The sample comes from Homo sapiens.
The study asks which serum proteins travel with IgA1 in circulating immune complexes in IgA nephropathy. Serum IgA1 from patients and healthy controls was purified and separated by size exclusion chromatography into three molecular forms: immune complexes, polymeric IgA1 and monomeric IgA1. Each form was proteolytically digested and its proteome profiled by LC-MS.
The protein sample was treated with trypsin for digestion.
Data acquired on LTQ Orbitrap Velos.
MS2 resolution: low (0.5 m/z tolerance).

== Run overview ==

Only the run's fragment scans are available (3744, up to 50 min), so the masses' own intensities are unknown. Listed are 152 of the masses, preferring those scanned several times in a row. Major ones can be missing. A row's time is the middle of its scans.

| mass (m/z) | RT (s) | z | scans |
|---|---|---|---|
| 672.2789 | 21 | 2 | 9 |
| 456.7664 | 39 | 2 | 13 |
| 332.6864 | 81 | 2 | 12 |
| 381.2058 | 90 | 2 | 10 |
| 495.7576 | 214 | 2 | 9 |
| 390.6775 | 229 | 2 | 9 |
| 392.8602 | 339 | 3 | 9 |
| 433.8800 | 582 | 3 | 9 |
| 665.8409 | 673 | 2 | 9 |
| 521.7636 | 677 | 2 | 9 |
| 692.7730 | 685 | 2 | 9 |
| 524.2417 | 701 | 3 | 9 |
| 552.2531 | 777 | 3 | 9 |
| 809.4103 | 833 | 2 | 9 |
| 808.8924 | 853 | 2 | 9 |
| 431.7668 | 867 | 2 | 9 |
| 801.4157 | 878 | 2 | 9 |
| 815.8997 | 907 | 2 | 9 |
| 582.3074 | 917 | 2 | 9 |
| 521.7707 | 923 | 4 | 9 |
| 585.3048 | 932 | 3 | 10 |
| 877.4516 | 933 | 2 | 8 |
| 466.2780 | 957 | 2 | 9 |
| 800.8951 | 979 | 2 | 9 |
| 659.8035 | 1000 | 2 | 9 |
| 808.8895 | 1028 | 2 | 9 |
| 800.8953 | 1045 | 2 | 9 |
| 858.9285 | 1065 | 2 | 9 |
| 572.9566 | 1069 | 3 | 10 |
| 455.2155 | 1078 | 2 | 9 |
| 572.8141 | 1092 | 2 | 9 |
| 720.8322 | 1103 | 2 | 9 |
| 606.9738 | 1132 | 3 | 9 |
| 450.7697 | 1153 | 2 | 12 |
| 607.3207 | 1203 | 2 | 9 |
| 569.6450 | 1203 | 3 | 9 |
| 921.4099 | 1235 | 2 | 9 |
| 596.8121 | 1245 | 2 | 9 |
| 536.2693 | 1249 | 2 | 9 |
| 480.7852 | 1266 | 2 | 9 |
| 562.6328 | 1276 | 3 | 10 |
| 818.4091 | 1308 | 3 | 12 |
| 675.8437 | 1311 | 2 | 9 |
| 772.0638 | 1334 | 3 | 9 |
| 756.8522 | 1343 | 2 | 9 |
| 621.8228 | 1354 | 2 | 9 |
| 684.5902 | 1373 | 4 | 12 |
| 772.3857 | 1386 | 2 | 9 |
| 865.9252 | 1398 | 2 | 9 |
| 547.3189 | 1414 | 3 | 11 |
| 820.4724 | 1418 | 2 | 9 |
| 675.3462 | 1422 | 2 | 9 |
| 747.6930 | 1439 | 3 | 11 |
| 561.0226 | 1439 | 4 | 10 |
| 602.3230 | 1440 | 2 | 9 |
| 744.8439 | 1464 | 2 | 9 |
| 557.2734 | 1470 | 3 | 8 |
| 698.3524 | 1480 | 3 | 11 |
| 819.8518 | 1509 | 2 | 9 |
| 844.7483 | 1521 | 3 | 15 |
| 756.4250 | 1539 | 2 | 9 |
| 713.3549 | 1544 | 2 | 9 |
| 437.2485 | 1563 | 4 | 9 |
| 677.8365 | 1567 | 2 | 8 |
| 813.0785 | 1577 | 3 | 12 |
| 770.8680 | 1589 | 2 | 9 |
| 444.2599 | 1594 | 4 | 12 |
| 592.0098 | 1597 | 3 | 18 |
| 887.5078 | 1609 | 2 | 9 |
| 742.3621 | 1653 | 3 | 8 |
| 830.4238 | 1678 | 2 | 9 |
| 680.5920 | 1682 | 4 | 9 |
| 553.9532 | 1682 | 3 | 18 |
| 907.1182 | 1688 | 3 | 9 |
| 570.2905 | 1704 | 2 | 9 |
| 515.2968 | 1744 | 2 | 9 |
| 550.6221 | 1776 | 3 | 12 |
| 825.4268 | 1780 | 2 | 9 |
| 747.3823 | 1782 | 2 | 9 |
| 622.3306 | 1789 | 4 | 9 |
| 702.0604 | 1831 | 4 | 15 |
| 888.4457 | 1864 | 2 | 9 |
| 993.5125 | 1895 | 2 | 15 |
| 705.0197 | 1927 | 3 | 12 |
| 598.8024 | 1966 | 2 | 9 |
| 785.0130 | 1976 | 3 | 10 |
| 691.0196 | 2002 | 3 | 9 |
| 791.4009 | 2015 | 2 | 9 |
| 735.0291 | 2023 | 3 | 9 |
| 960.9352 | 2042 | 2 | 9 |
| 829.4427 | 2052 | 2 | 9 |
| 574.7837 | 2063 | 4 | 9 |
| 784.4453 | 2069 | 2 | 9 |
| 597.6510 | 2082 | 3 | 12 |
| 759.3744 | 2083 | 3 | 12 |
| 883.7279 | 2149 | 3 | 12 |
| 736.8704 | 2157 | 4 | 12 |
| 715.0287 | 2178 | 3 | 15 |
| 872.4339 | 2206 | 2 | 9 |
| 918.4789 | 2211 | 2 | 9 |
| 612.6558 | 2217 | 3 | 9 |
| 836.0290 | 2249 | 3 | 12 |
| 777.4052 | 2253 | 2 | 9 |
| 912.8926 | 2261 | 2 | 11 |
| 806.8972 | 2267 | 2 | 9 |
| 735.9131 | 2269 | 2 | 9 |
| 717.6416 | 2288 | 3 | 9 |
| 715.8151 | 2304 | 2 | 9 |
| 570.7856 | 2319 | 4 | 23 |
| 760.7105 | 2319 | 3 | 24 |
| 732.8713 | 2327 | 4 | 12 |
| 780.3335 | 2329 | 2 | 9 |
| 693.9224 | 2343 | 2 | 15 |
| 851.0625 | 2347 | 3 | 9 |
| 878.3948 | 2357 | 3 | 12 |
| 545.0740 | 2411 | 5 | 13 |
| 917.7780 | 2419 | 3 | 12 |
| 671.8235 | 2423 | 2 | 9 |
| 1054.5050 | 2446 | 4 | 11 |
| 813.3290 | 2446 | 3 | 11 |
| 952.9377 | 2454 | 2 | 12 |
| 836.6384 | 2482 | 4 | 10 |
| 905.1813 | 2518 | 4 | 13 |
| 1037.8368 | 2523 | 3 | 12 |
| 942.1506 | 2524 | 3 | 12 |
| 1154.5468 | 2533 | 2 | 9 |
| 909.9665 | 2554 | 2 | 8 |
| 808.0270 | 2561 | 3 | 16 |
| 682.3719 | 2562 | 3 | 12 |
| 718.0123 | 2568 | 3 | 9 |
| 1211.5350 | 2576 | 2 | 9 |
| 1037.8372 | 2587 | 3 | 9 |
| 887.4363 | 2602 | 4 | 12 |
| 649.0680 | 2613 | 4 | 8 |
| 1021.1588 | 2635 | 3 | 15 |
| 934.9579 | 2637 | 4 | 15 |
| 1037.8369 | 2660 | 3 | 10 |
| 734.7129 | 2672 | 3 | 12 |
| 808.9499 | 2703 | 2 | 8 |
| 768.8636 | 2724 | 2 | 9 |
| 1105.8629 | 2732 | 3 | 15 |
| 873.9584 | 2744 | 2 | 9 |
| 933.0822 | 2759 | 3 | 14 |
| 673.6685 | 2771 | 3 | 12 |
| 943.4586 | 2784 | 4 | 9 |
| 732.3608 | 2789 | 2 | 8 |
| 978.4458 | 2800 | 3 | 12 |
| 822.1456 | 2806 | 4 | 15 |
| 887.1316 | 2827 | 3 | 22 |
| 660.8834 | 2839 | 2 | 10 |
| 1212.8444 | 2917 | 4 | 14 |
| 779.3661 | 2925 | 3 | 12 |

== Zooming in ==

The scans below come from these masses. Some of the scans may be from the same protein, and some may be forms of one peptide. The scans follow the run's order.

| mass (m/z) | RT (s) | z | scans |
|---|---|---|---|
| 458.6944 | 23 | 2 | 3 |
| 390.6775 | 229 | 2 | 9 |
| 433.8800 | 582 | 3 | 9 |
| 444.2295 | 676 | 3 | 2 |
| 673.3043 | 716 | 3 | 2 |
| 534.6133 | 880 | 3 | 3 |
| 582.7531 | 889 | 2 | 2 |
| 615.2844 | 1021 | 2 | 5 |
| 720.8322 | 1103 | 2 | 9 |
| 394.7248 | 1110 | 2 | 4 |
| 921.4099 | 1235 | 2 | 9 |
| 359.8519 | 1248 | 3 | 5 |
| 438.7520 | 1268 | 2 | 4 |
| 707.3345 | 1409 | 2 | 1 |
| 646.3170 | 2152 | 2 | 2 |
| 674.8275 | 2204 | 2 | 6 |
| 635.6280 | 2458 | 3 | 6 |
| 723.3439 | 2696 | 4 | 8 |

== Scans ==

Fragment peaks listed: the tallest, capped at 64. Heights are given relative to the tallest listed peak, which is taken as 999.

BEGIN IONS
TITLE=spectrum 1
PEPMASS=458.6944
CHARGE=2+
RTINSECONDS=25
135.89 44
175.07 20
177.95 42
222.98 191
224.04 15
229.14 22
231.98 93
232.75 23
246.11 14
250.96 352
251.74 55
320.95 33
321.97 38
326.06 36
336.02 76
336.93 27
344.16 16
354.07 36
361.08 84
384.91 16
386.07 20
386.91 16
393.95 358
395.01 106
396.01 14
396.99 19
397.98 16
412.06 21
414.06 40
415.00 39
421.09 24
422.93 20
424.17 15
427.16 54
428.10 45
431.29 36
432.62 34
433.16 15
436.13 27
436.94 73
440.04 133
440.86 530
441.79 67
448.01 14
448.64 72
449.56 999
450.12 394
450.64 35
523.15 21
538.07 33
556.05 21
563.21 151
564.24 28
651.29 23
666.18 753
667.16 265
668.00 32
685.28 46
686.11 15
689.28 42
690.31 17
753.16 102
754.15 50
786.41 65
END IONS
Fragment matches: 175.07 -> y1; 231.98 -> y2; 361.08 -> y3; 563.21 -> y5; 666.18 -> y6; 753.16 -> y7; 250.96 -> b2; 354.07 -> b3; 556.05 -> b5; 685.28 -> b6; 336.02 -> b3-H2O; 538.07 -> b5-H2O; 222.98 -> a2; 326.06 -> a3; 449.56 -> precursor-H2O 2+; 564.24 -> y5 M+1; 686.11 -> b6 M+1; 754.15 -> y7 M+1
Possible identities:
1) YSCTTEGR	99%
Protein: Fibronectin (FN1, P02751)

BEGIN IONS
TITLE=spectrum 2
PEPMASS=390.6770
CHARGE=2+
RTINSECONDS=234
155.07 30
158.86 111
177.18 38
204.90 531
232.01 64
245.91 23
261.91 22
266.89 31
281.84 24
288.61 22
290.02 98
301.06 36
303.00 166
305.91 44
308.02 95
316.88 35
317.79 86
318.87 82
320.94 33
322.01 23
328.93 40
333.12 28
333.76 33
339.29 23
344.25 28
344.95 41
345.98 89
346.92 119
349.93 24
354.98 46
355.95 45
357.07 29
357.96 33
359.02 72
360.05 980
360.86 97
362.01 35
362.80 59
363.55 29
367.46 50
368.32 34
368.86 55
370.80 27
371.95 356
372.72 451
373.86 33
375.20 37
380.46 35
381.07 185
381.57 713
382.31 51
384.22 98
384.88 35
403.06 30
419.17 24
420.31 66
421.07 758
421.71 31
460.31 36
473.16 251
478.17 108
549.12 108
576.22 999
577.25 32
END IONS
Fragment matches: 232.01 -> y2; 303.00 -> y3; 360.05 -> y4; 473.16 -> y5; 576.22 -> y6; 204.90 -> b2; 308.02 -> b3; 421.07 -> b4; 478.17 -> b5; 549.12 -> b6; 290.02 -> b3-H2O; 403.06 -> b4-H2O; 381.57 -> precursor-H2O 2+; 360.86 -> y4 M+1; 577.25 -> y6 M+1
Possible identities:
1) CTCIGAGR	99%
Protein: Fibronectin (FN1, P02751)

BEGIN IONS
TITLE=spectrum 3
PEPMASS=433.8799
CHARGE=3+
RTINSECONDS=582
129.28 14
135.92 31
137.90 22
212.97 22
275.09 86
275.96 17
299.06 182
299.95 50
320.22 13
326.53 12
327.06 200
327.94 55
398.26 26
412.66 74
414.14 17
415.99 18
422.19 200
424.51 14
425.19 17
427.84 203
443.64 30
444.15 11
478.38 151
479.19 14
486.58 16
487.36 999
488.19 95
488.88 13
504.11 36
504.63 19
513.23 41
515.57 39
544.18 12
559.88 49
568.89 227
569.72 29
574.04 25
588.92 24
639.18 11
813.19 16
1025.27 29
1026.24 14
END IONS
Fragment matches: none made
Possible identities: unknown

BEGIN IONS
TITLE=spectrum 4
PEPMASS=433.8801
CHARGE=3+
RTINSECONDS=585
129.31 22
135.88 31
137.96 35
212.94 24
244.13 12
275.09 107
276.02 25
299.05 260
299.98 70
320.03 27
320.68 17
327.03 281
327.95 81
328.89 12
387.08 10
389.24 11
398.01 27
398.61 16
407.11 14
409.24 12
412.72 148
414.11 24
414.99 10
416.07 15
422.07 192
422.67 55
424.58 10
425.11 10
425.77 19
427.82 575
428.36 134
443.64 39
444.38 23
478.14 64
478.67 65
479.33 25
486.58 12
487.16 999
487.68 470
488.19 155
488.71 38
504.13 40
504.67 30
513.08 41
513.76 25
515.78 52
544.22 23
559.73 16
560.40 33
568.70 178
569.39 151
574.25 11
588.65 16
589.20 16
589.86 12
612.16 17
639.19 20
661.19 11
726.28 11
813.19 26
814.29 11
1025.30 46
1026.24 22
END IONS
Fragment matches: 275.09 -> y2; 137.96 -> y2 2+; 487.16 -> y4; 574.25 -> y5; 443.64 -> y8 2+; 487.68 -> y9 2+; 327.03 -> b2; 414.11 -> b3; 639.19 -> b5; 320.03 -> b5 2+; 813.19 -> b7; 1025.30 -> b9; 513.08 -> b9 2+; 478.14 -> y9-H2O 2+; 504.13 -> b9-H2O 2+; 299.05 -> a2; 427.82 -> precursor-H2O 3+; 814.29 -> b7 M+1; 1026.24 -> b9 M+1
Possible identities:
1) YYSPQSSPDKK	99%
Protein: Apolipoprotein B-100 (APOB, P04114)

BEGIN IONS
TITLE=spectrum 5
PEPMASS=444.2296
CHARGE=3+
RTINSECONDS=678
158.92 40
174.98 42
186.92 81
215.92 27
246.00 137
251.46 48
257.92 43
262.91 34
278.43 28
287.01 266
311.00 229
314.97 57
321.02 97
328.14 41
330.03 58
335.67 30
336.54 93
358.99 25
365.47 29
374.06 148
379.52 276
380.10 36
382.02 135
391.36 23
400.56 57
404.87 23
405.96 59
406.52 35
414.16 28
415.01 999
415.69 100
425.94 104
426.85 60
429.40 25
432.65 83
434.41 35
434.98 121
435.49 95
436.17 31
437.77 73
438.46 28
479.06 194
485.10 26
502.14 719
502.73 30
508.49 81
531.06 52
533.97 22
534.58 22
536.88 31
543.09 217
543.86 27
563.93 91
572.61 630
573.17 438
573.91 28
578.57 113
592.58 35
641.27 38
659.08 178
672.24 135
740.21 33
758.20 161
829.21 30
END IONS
Fragment matches: 374.06 -> y3; 672.24 -> y6; 336.54 -> y6 2+; 380.10 -> y7 2+; 508.49 -> y9 2+; 314.97 -> b3; 659.08 -> b6; 479.06 -> b9 2+; 425.94 -> b4-H2O; 321.02 -> b6-H2O 2+; 215.92 -> a2; 287.01 -> a3
Possible identities:
1) ENAEQSRAAINK	80%
2) anything else	20%
Protein: Antithrombin-III (SERPINC1, P01008), if the peptide is right

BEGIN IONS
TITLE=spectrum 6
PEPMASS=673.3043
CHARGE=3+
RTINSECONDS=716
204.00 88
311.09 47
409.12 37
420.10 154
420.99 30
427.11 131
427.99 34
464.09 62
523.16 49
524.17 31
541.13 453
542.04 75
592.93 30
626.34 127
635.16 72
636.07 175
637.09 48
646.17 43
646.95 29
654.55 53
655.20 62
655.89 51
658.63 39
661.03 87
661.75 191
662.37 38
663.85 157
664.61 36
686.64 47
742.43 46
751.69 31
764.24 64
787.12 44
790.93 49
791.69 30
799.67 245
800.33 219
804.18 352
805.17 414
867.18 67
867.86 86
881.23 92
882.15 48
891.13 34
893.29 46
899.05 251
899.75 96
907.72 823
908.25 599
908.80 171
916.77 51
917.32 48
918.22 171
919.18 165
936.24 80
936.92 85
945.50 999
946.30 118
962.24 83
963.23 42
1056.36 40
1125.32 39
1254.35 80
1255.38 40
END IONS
Fragment matches: 204.00 -> y2; 420.10 -> y4; 764.24 -> y7; 893.29 -> y8; 1056.36 -> y9; 592.93 -> y11 2+; 686.64 -> y13 2+; 867.86 -> y16 2+; 916.77 -> y17 2+; 945.50 -> y18 2+; 646.17 -> b6; 891.13 -> b9; 962.24 -> b10; 1125.32 -> b11; 1254.35 -> b12; 799.67 -> b15 2+; 907.72 -> b17 2+; 899.05 -> b17-H2O 2+; 636.07 -> y6 or y12 2+; 936.24 -> b18 2+ or y18-H2O 2+; 420.99 -> y4 M+1; 963.23 -> b10 M+1; 1255.38 -> b12 M+1
Possible identities:
1) KGVCEETSGAYEKTDTDGK	99%
Protein: Protein AMBP (AMBP, P02760)

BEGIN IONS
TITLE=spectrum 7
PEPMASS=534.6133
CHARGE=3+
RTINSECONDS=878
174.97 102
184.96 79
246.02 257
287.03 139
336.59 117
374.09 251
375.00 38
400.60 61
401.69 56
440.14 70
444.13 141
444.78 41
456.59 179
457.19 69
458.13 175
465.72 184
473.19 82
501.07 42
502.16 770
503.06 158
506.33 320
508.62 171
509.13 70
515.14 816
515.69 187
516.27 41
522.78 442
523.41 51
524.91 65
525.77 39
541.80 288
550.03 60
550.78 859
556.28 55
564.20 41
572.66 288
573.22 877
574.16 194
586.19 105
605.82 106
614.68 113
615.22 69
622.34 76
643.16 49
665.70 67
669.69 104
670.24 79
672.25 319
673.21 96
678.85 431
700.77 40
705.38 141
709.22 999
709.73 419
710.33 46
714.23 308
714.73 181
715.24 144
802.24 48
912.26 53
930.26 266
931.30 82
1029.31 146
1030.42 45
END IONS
Fragment matches: 174.97 -> y1; 246.02 -> y2; 457.19 -> y4; 672.25 -> y6; 336.59 -> y6 2+; 1029.31 -> y9; 515.14 -> y9 2+; 287.03 -> b5 2+; 930.26 -> b8; 465.72 -> b8 2+; 509.13 -> b9 2+; 678.85 -> b12 2+; 714.23 -> b13 2+; 440.14 -> y4-NH3; 506.33 -> y9-H2O 2+; 912.26 -> b8-H2O; 456.59 -> b8-H2O 2+; 564.20 -> b10-H2O 2+; 669.69 -> b12-H2O 2+; 705.38 -> b13-H2O 2+; 458.13 -> a4; 573.22 -> b5 or b10 2+; 673.21 -> y6 M+1; 931.30 -> b8 M+1; 1030.42 -> y9 M+1
Possible identities:
1) IDEKSLDESKNPAR	75%
2) anything else	25%
Protein: Proton channel OTOP1 (OTOP1, Q7RTM1), if the peptide is right

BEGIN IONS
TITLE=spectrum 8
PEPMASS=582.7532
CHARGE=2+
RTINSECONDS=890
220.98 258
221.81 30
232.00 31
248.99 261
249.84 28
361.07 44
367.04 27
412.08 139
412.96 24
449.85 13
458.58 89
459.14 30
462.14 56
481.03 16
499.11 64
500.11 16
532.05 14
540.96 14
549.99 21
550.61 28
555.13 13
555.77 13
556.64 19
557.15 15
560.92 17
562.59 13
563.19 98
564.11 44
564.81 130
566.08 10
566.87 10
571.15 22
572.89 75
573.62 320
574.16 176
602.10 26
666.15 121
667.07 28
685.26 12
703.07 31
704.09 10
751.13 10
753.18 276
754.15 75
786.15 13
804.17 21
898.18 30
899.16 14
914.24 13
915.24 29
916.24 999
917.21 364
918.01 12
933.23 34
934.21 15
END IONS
Relative to scan 1, this peptide measures about 248.12 Da heavier. Shared peaks include scan 1's y2, y3, y5, y6 and y7. Moved by the same mass: scan 1's b2 to 499.11 (b4 here), b3 to 602.10 (b5 here), b5 to 804.17 (b7 here), b6 to 933.23 (b8 here).
Fragment matches: 232.00 -> y2; 361.07 -> y3; 462.14 -> y4; 563.19 -> y5; 666.15 -> y6; 753.18 -> y7; 916.24 -> y8; 458.58 -> y8 2+; 248.99 -> b2; 412.08 -> b3; 499.11 -> b4; 602.10 -> b5; 703.07 -> b6; 804.17 -> b7; 933.23 -> b8; 898.18 -> y8-H2O; 915.24 -> b8-H2O; 220.98 -> a2; 573.62 -> precursor-H2O 2+; 412.96 -> b3 M+1; 500.11 -> b4 M+1; 564.11 -> y5 M+1; 667.07 -> y6 M+1; 704.09 -> b6 M+1; 754.15 -> y7 M+1; 899.16 -> y8-H2O M+1; 917.21 -> y8 M+1; 934.21 -> b8 M+1
Possible identities:
1) TFYSCTTEGR	99%
Protein: Fibronectin (FN1, P02751)

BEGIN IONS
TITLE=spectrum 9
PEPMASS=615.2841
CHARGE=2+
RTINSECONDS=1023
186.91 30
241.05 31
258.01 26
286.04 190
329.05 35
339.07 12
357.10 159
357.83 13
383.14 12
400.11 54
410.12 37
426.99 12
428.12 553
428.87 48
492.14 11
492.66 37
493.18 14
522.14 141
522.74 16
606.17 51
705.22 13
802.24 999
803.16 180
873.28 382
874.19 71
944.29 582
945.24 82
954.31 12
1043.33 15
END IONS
Fragment matches: 802.24 -> y6; 873.28 -> y7; 944.29 -> y8; 522.14 -> y9 2+; 186.91 -> b2; 286.04 -> b3; 357.10 -> b4; 428.12 -> b5; 954.31 -> b9; 339.07 -> b4-H2O; 410.12 -> b5-H2O; 329.05 -> a4; 400.11 -> a5; 606.17 -> precursor-H2O 2+; 803.16 -> y6 M+1; 874.19 -> y7 M+1; 945.24 -> y8 M+1
Possible identities:
1) DAVAAPYCYTR	99%
Protein: Apolipoprotein(a) (LPA, P08519)

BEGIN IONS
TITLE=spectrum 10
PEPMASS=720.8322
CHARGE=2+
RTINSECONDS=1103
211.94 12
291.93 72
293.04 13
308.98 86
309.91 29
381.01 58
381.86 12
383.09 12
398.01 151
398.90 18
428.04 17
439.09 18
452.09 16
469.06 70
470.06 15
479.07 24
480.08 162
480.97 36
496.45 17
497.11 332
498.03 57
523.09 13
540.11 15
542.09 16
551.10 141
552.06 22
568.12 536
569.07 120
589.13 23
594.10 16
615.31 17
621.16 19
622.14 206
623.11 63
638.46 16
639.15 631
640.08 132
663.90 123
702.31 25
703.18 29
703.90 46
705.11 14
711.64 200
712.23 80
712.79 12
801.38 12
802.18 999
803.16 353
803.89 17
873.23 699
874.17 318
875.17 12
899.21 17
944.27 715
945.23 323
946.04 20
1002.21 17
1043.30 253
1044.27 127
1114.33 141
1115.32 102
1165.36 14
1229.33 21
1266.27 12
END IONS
Relative to scan 9, the neutral mass is about 211.10 Da heavier. The peaks in common include scan 9's y6, y7 and y8. Shifted by that mass: that scan's b2 to 398.01 (b4 here), b3 to 497.11 (b5 here), b4 to 568.12 (b6 here), b5 to 639.15 (b7 here), b9 to 1165.36 (b11 here).
Fragment matches: 439.09 -> y3; 542.09 -> y4; 802.18 -> y6; 873.23 -> y7; 944.27 -> y8; 1043.30 -> y9; 1114.33 -> y10; 1229.33 -> y11; 663.90 -> y12 2+; 398.01 -> b4; 497.11 -> b5; 568.12 -> b6; 639.15 -> b7; 1165.36 -> b11; 308.98 -> b3-H2O; 381.01 -> b4-NH3; 479.07 -> b5-H2O; 480.08 -> b5-NH3; 551.10 -> b6-NH3; 622.14 -> b7-NH3; 469.06 -> a5; 711.64 -> precursor-H2O 2+; 381.86 -> b4-NH3 M+1; 398.90 -> b4 M+1; 480.97 -> b5-NH3 M+1; 498.03 -> b5 M+1; 552.06 -> b6-NH3 M+1; 569.07 -> b6 M+1; 623.11 -> b7-NH3 M+1; 640.08 -> b7 M+1; 803.16 -> y6 M+1; 874.17 -> y7 M+1; 945.23 -> y8 M+1; 1044.27 -> y9 M+1; 1115.32 -> y10 M+1
Possible identities:
1) NPDAVAAPYCYTR	99%
Protein: Apolipoprotein(a) (LPA, P08519)

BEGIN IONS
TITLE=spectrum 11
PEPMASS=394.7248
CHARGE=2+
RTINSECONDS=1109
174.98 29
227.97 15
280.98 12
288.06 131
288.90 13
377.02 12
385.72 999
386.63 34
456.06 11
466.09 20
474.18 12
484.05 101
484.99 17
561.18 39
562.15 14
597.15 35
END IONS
Fragment matches: none made
Possible identities: unidentified

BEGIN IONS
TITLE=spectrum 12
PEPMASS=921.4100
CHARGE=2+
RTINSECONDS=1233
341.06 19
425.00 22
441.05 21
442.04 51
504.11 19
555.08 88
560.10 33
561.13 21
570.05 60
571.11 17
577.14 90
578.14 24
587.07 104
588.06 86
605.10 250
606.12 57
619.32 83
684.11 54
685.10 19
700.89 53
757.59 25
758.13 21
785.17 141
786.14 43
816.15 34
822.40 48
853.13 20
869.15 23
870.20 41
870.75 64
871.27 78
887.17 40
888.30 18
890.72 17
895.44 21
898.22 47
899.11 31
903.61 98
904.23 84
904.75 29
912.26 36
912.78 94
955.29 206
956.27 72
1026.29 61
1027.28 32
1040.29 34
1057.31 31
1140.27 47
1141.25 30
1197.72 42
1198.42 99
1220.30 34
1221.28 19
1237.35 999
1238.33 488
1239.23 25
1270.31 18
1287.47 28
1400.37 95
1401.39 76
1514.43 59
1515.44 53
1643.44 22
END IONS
Fragment matches: 441.05 -> y3; 555.08 -> y4; 785.17 -> y6; 898.22 -> y7; 955.29 -> y8; 1026.29 -> y9; 1237.35 -> y11; 619.32 -> y11 2+; 1400.37 -> y12; 700.89 -> y12 2+; 1514.43 -> y13; 757.59 -> y13 2+; 1643.44 -> y14; 822.40 -> y14 2+; 870.75 -> y15 2+; 442.04 -> b4; 605.10 -> b5; 816.15 -> b7; 887.17 -> b8; 1057.31 -> b10; 1287.47 -> b12; 1220.30 -> y11-NH3; 425.00 -> b4-NH3; 587.07 -> b5-H2O; 869.15 -> b8-H2O; 870.20 -> b8-NH3; 1040.29 -> b10-NH3; 1270.31 -> b12-NH3; 577.14 -> a5; 912.26 -> precursor-H2O 2+; 606.12 -> b5 M+1; 786.14 -> y6 M+1; 888.30 -> b8 M+1; 899.11 -> y7 M+1; 956.27 -> y8 M+1; 1027.28 -> y9 M+1; 1221.28 -> y11-NH3 M+1; 1238.33 -> y11 M+1; 1515.44 -> y13 M+1
Possible identities:
1) TPENYPNAGLTENYCR	99%
Protein: Apolipoprotein(a) (LPA, P08519)

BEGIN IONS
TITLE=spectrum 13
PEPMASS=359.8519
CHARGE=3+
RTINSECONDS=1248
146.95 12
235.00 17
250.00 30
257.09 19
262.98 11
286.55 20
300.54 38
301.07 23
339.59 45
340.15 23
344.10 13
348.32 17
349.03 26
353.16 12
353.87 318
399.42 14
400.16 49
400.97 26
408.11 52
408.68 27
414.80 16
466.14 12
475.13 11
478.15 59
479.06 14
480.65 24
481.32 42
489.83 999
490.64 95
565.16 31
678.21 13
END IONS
Fragment matches: 250.00 -> y2; 478.15 -> y4; 565.16 -> y5; 678.21 -> y6; 339.59 -> y6 2+; 408.11 -> y7 2+; 489.83 -> y8 2+; 400.16 -> b3; 300.54 -> b5 2+; 480.65 -> y8-H2O 2+; 353.87 -> precursor-H2O 3+; 479.06 -> y4 M+1
Possible identities:
1) VYHLSDLCK	99%
Protein: Immunoglobulin J chain (JCHAIN, P01591)

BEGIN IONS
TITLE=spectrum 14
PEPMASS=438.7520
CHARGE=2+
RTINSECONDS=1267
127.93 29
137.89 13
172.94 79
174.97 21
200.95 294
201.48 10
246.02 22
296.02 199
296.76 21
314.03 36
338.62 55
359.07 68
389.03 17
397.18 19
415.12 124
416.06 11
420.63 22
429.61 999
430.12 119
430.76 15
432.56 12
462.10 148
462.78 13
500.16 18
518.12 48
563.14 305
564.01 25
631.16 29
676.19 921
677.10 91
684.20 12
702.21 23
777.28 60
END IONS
Fragment matches: 174.97 -> y1; 246.02 -> y2; 359.07 -> y3; 462.10 -> y4; 563.14 -> y5; 676.19 -> y6; 338.62 -> y6 2+; 777.28 -> y7; 200.95 -> b2; 314.03 -> b3; 415.12 -> b4; 518.12 -> b5; 631.16 -> b6; 702.21 -> b7; 296.02 -> b3-H2O; 500.16 -> b5-H2O; 684.20 -> b7-H2O; 172.94 -> a2; 429.61 -> precursor-H2O 2+; 416.06 -> b4 M+1; 564.01 -> y5 M+1; 677.10 -> y6 M+1
Possible identities:
1) VTLTCLAR	99%
Protein: Immunoglobulin heavy constant alpha 1 (IGHA1, P01876) (or a close relative)

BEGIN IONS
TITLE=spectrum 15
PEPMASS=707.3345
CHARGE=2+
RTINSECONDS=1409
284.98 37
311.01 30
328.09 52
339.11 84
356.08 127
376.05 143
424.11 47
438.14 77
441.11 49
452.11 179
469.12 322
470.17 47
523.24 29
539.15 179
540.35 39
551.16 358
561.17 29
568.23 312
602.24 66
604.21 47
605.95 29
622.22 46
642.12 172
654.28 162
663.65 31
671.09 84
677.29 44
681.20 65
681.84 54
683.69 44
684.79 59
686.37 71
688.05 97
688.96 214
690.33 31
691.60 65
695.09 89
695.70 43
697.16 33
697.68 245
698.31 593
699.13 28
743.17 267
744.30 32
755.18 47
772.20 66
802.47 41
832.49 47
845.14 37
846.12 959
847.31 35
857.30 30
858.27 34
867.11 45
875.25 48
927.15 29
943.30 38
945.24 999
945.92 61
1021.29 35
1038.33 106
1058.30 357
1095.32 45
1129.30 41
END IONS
Fragment matches: 376.05 -> y4; 539.15 -> y5; 642.12 -> y6; 743.17 -> y7; 846.12 -> y8; 945.24 -> y9; 1058.30 -> y10; 1129.30 -> y11; 622.22 -> y12 2+; 284.98 -> b3; 356.08 -> b4; 469.12 -> b5; 568.23 -> b6; 671.09 -> b7; 772.20 -> b8; 875.25 -> b9; 1038.33 -> b10; 1095.32 -> b11; 927.15 -> y9-H2O; 339.11 -> b4-NH3; 452.11 -> b5-NH3; 551.16 -> b6-NH3; 654.28 -> b7-NH3; 755.18 -> b8-NH3; 857.30 -> b9-H2O; 858.27 -> b9-NH3; 1021.29 -> b10-NH3; 328.09 -> a4; 441.11 -> a5; 698.31 -> precursor-H2O 2+; 470.17 -> b5 M+1
Possible identities:
1) LGNALVCTCYGGSR	99%
Protein: Fibronectin (FN1, P02751)

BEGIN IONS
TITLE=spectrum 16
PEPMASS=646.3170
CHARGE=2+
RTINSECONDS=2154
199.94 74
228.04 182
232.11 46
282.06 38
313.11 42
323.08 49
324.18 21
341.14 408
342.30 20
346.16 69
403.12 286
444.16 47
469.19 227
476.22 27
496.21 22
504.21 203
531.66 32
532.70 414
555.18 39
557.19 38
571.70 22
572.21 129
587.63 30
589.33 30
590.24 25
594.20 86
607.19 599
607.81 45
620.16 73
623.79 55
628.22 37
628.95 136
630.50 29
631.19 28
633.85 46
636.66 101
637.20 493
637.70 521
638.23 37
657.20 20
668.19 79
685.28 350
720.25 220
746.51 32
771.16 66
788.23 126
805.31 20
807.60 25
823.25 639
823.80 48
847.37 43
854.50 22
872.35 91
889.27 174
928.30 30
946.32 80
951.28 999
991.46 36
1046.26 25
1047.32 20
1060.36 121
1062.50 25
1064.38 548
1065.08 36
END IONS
Fragment matches: 232.11 -> y2; 346.16 -> y3; 403.12 -> y4; 504.21 -> y5; 607.19 -> y6; 720.25 -> y7; 823.25 -> y8; 951.28 -> y9; 476.22 -> y9 2+; 1064.38 -> y10; 532.70 -> y10 2+; 228.04 -> b2; 341.14 -> b3; 469.19 -> b4; 572.21 -> b5; 685.28 -> b6; 788.23 -> b7; 889.27 -> b8; 946.32 -> b9; 1060.36 -> b10; 805.31 -> y8-H2O; 323.08 -> b3-H2O; 555.18 -> b5-NH3; 668.19 -> b6-NH3; 872.35 -> b8-NH3; 928.30 -> b9-H2O; 313.11 -> a3; 637.70 -> precursor-H2O 2+
Possible identities:
1) NLLQCICTGNGR	99%
Protein: Fibronectin (FN1, P02751)

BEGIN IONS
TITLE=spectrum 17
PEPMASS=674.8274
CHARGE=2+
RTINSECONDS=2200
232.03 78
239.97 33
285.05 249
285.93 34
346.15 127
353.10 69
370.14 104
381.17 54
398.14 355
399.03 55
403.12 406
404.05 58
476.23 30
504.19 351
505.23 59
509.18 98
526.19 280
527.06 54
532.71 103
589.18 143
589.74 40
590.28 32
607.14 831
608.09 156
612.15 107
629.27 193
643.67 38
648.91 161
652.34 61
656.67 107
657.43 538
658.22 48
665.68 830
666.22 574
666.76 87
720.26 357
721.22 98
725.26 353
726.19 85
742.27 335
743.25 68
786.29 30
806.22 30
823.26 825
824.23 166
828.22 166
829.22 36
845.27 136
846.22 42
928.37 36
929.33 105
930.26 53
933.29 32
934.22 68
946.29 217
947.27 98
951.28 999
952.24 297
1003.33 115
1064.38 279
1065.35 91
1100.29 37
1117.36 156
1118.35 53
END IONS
Against scan 16, the neutral mass is about 57.02 Da heavier. The peaks in common include scan 16's y5, y6, y7, y8, y9, y9 2+, y10 and y10 2+. Moved by the same mass: scan 16's b2 to 285.05 (b3 here), b3 to 398.14 (b4 here), b4 to 526.19 (b5 here), b5 to 629.27 (b6 here), b6 to 742.27 (b7 here).
Fragment matches: 232.03 -> y2; 346.15 -> y3; 403.12 -> y4; 504.19 -> y5; 607.14 -> y6; 720.26 -> y7; 823.26 -> y8; 951.28 -> y9; 476.23 -> y9 2+; 1064.38 -> y10; 532.71 -> y10 2+; 285.05 -> b3; 398.14 -> b4; 526.19 -> b5; 629.27 -> b6; 742.27 -> b7; 845.27 -> b8; 946.29 -> b9; 1003.33 -> b10; 1117.36 -> b11; 806.22 -> y8-NH3; 933.29 -> y9-H2O; 934.22 -> y9-NH3; 381.17 -> b4-NH3; 509.18 -> b5-NH3; 612.15 -> b6-NH3; 725.26 -> b7-NH3; 828.22 -> b8-NH3; 928.37 -> b9-H2O; 929.33 -> b9-NH3; 1100.29 -> b11-NH3; 370.14 -> a4; 589.18 -> y6-H2O or y11 2+; 665.68 -> precursor-H2O 2+; 399.03 -> b4 M+1; 404.05 -> y4 M+1; 505.23 -> y5 M+1; 527.06 -> b5 M+1; 608.09 -> y6 M+1; 721.22 -> y7 M+1; 726.19 -> b7-NH3 M+1; 743.25 -> b7 M+1; 824.23 -> y8 M+1; 829.22 -> b8-NH3 M+1; 846.22 -> b8 M+1; 930.26 -> b9-NH3 M+1; 947.27 -> b9 M+1; 952.24 -> y9 M+1; 1065.35 -> y10 M+1; 1118.35 -> b11 M+1
Possible identities:
1) GNLLQCICTGNGR	99%
Protein: Fibronectin (FN1, P02751)

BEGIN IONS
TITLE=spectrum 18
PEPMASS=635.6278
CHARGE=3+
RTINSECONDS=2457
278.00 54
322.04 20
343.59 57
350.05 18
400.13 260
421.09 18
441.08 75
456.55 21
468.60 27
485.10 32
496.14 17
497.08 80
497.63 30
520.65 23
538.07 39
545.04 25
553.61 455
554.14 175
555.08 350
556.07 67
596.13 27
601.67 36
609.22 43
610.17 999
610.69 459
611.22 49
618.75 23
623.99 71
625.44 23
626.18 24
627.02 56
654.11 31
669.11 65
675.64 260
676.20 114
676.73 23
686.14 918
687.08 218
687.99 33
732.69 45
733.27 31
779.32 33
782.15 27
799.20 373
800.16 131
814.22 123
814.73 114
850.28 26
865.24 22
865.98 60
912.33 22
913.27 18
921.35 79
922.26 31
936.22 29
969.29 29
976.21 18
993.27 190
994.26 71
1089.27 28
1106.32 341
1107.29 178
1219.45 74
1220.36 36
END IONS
Fragment matches: 278.00 -> y2; 441.08 -> y3; 555.08 -> y4; 686.14 -> y5; 343.59 -> y5 2+; 799.20 -> y6; 400.13 -> y6 2+; 912.33 -> y7; 456.55 -> y7 2+; 969.29 -> y8; 485.10 -> y8 2+; 520.65 -> y9 2+; 654.11 -> b5; 865.24 -> b7; 936.22 -> b8; 468.60 -> b8 2+; 993.27 -> b9; 497.08 -> b9 2+; 1106.32 -> b10; 553.61 -> b10 2+; 1219.45 -> b11; 610.17 -> b11 2+; 675.64 -> b12 2+; 732.69 -> b13 2+; 814.22 -> b14 2+; 538.07 -> y4-NH3; 669.11 -> y5-NH3; 782.15 -> y6-NH3; 556.07 -> y4 M+1; 687.08 -> y5 M+1; 800.16 -> y6 M+1; 994.26 -> b9 M+1; 1107.29 -> b10 M+1; 1220.36 -> b11 M+1
Possible identities:
1) TPEYYPNAGLIMNYCR	99%
Protein: Apolipoprotein(a) (LPA, P08519)

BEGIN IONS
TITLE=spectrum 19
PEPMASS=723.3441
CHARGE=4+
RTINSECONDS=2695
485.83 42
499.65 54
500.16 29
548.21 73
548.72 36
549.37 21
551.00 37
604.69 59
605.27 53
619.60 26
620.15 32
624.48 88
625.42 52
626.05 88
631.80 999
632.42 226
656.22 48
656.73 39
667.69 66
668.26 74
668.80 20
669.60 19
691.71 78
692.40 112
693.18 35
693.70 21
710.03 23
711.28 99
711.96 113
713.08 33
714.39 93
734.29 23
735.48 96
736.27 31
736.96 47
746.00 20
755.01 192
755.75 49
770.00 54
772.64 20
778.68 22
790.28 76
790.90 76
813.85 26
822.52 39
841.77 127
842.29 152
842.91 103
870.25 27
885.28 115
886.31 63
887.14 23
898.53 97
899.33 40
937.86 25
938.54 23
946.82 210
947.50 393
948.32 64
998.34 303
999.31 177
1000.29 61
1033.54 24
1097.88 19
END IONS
Fragment matches: 624.48 -> y11 2+; 711.28 -> y13 2+; 755.01 -> y14 2+; 842.29 -> y16 2+; 898.53 -> y17 2+; 946.82 -> y18 2+; 631.80 -> y18 3+; 885.28 -> b7; 998.34 -> b8; 735.48 -> b13 2+; 886.31 -> b7 M+1; 999.31 -> b8 M+1
Possible identities:
1) KLFDYCDIPLCASSSFDCGKPQVEPK	99%
Protein: Apolipoprotein(a) (LPA, P08519)

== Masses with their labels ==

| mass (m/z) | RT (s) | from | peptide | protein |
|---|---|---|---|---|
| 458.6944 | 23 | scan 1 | YSCTTEGR | FN1 |
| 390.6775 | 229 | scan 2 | CTCIGAGR | FN1 |
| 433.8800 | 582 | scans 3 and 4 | YYSPQSSPDKK | APOB |
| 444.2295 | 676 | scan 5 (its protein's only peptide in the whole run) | ENAEQSRAAINK (uncertain) | SERPINC1, if the peptide is right (rests on one peptide) |
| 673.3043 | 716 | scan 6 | KGVCEETSGAYEKTDTDGK | AMBP |
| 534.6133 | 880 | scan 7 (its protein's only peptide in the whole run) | IDEKSLDESKNPAR (uncertain) | OTOP1, if the peptide is right (rests on one peptide) |
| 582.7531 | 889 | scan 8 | TFYSCTTEGR | FN1 |
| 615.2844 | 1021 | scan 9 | DAVAAPYCYTR | LPA |
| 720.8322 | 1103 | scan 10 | NPDAVAAPYCYTR | LPA |
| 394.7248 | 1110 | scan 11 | no label | - |
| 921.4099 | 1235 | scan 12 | TPENYPNAGLTENYCR | LPA |
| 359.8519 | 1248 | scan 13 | VYHLSDLCK | JCHAIN |
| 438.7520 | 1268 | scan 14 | VTLTCLAR | IGHA1 (or a close relative) |
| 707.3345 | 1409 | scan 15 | LGNALVCTCYGGSR | FN1 |
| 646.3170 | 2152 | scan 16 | NLLQCICTGNGR | FN1 |
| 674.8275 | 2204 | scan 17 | GNLLQCICTGNGR | FN1 |
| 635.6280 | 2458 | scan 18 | TPEYYPNAGLIMNYCR | LPA |
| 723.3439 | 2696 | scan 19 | KLFDYCDIPLCASSSFDCGKPQVEPK | LPA |

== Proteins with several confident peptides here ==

- Scans 1, 2, 8, 15, 16 and 17: 6 peptides of Fibronectin (FN1, P02751). These scans cover residues 70-83, 123-130, 253-265 and 370-379 of its 2477 residues.
- Scans 9, 10, 12, 18 and 19: 5 peptides of Apolipoprotein(a) (LPA, P08519). These scans cover residues 79-91, 177-192, 1537-1552 and 1789-1814 of its 2040 residues.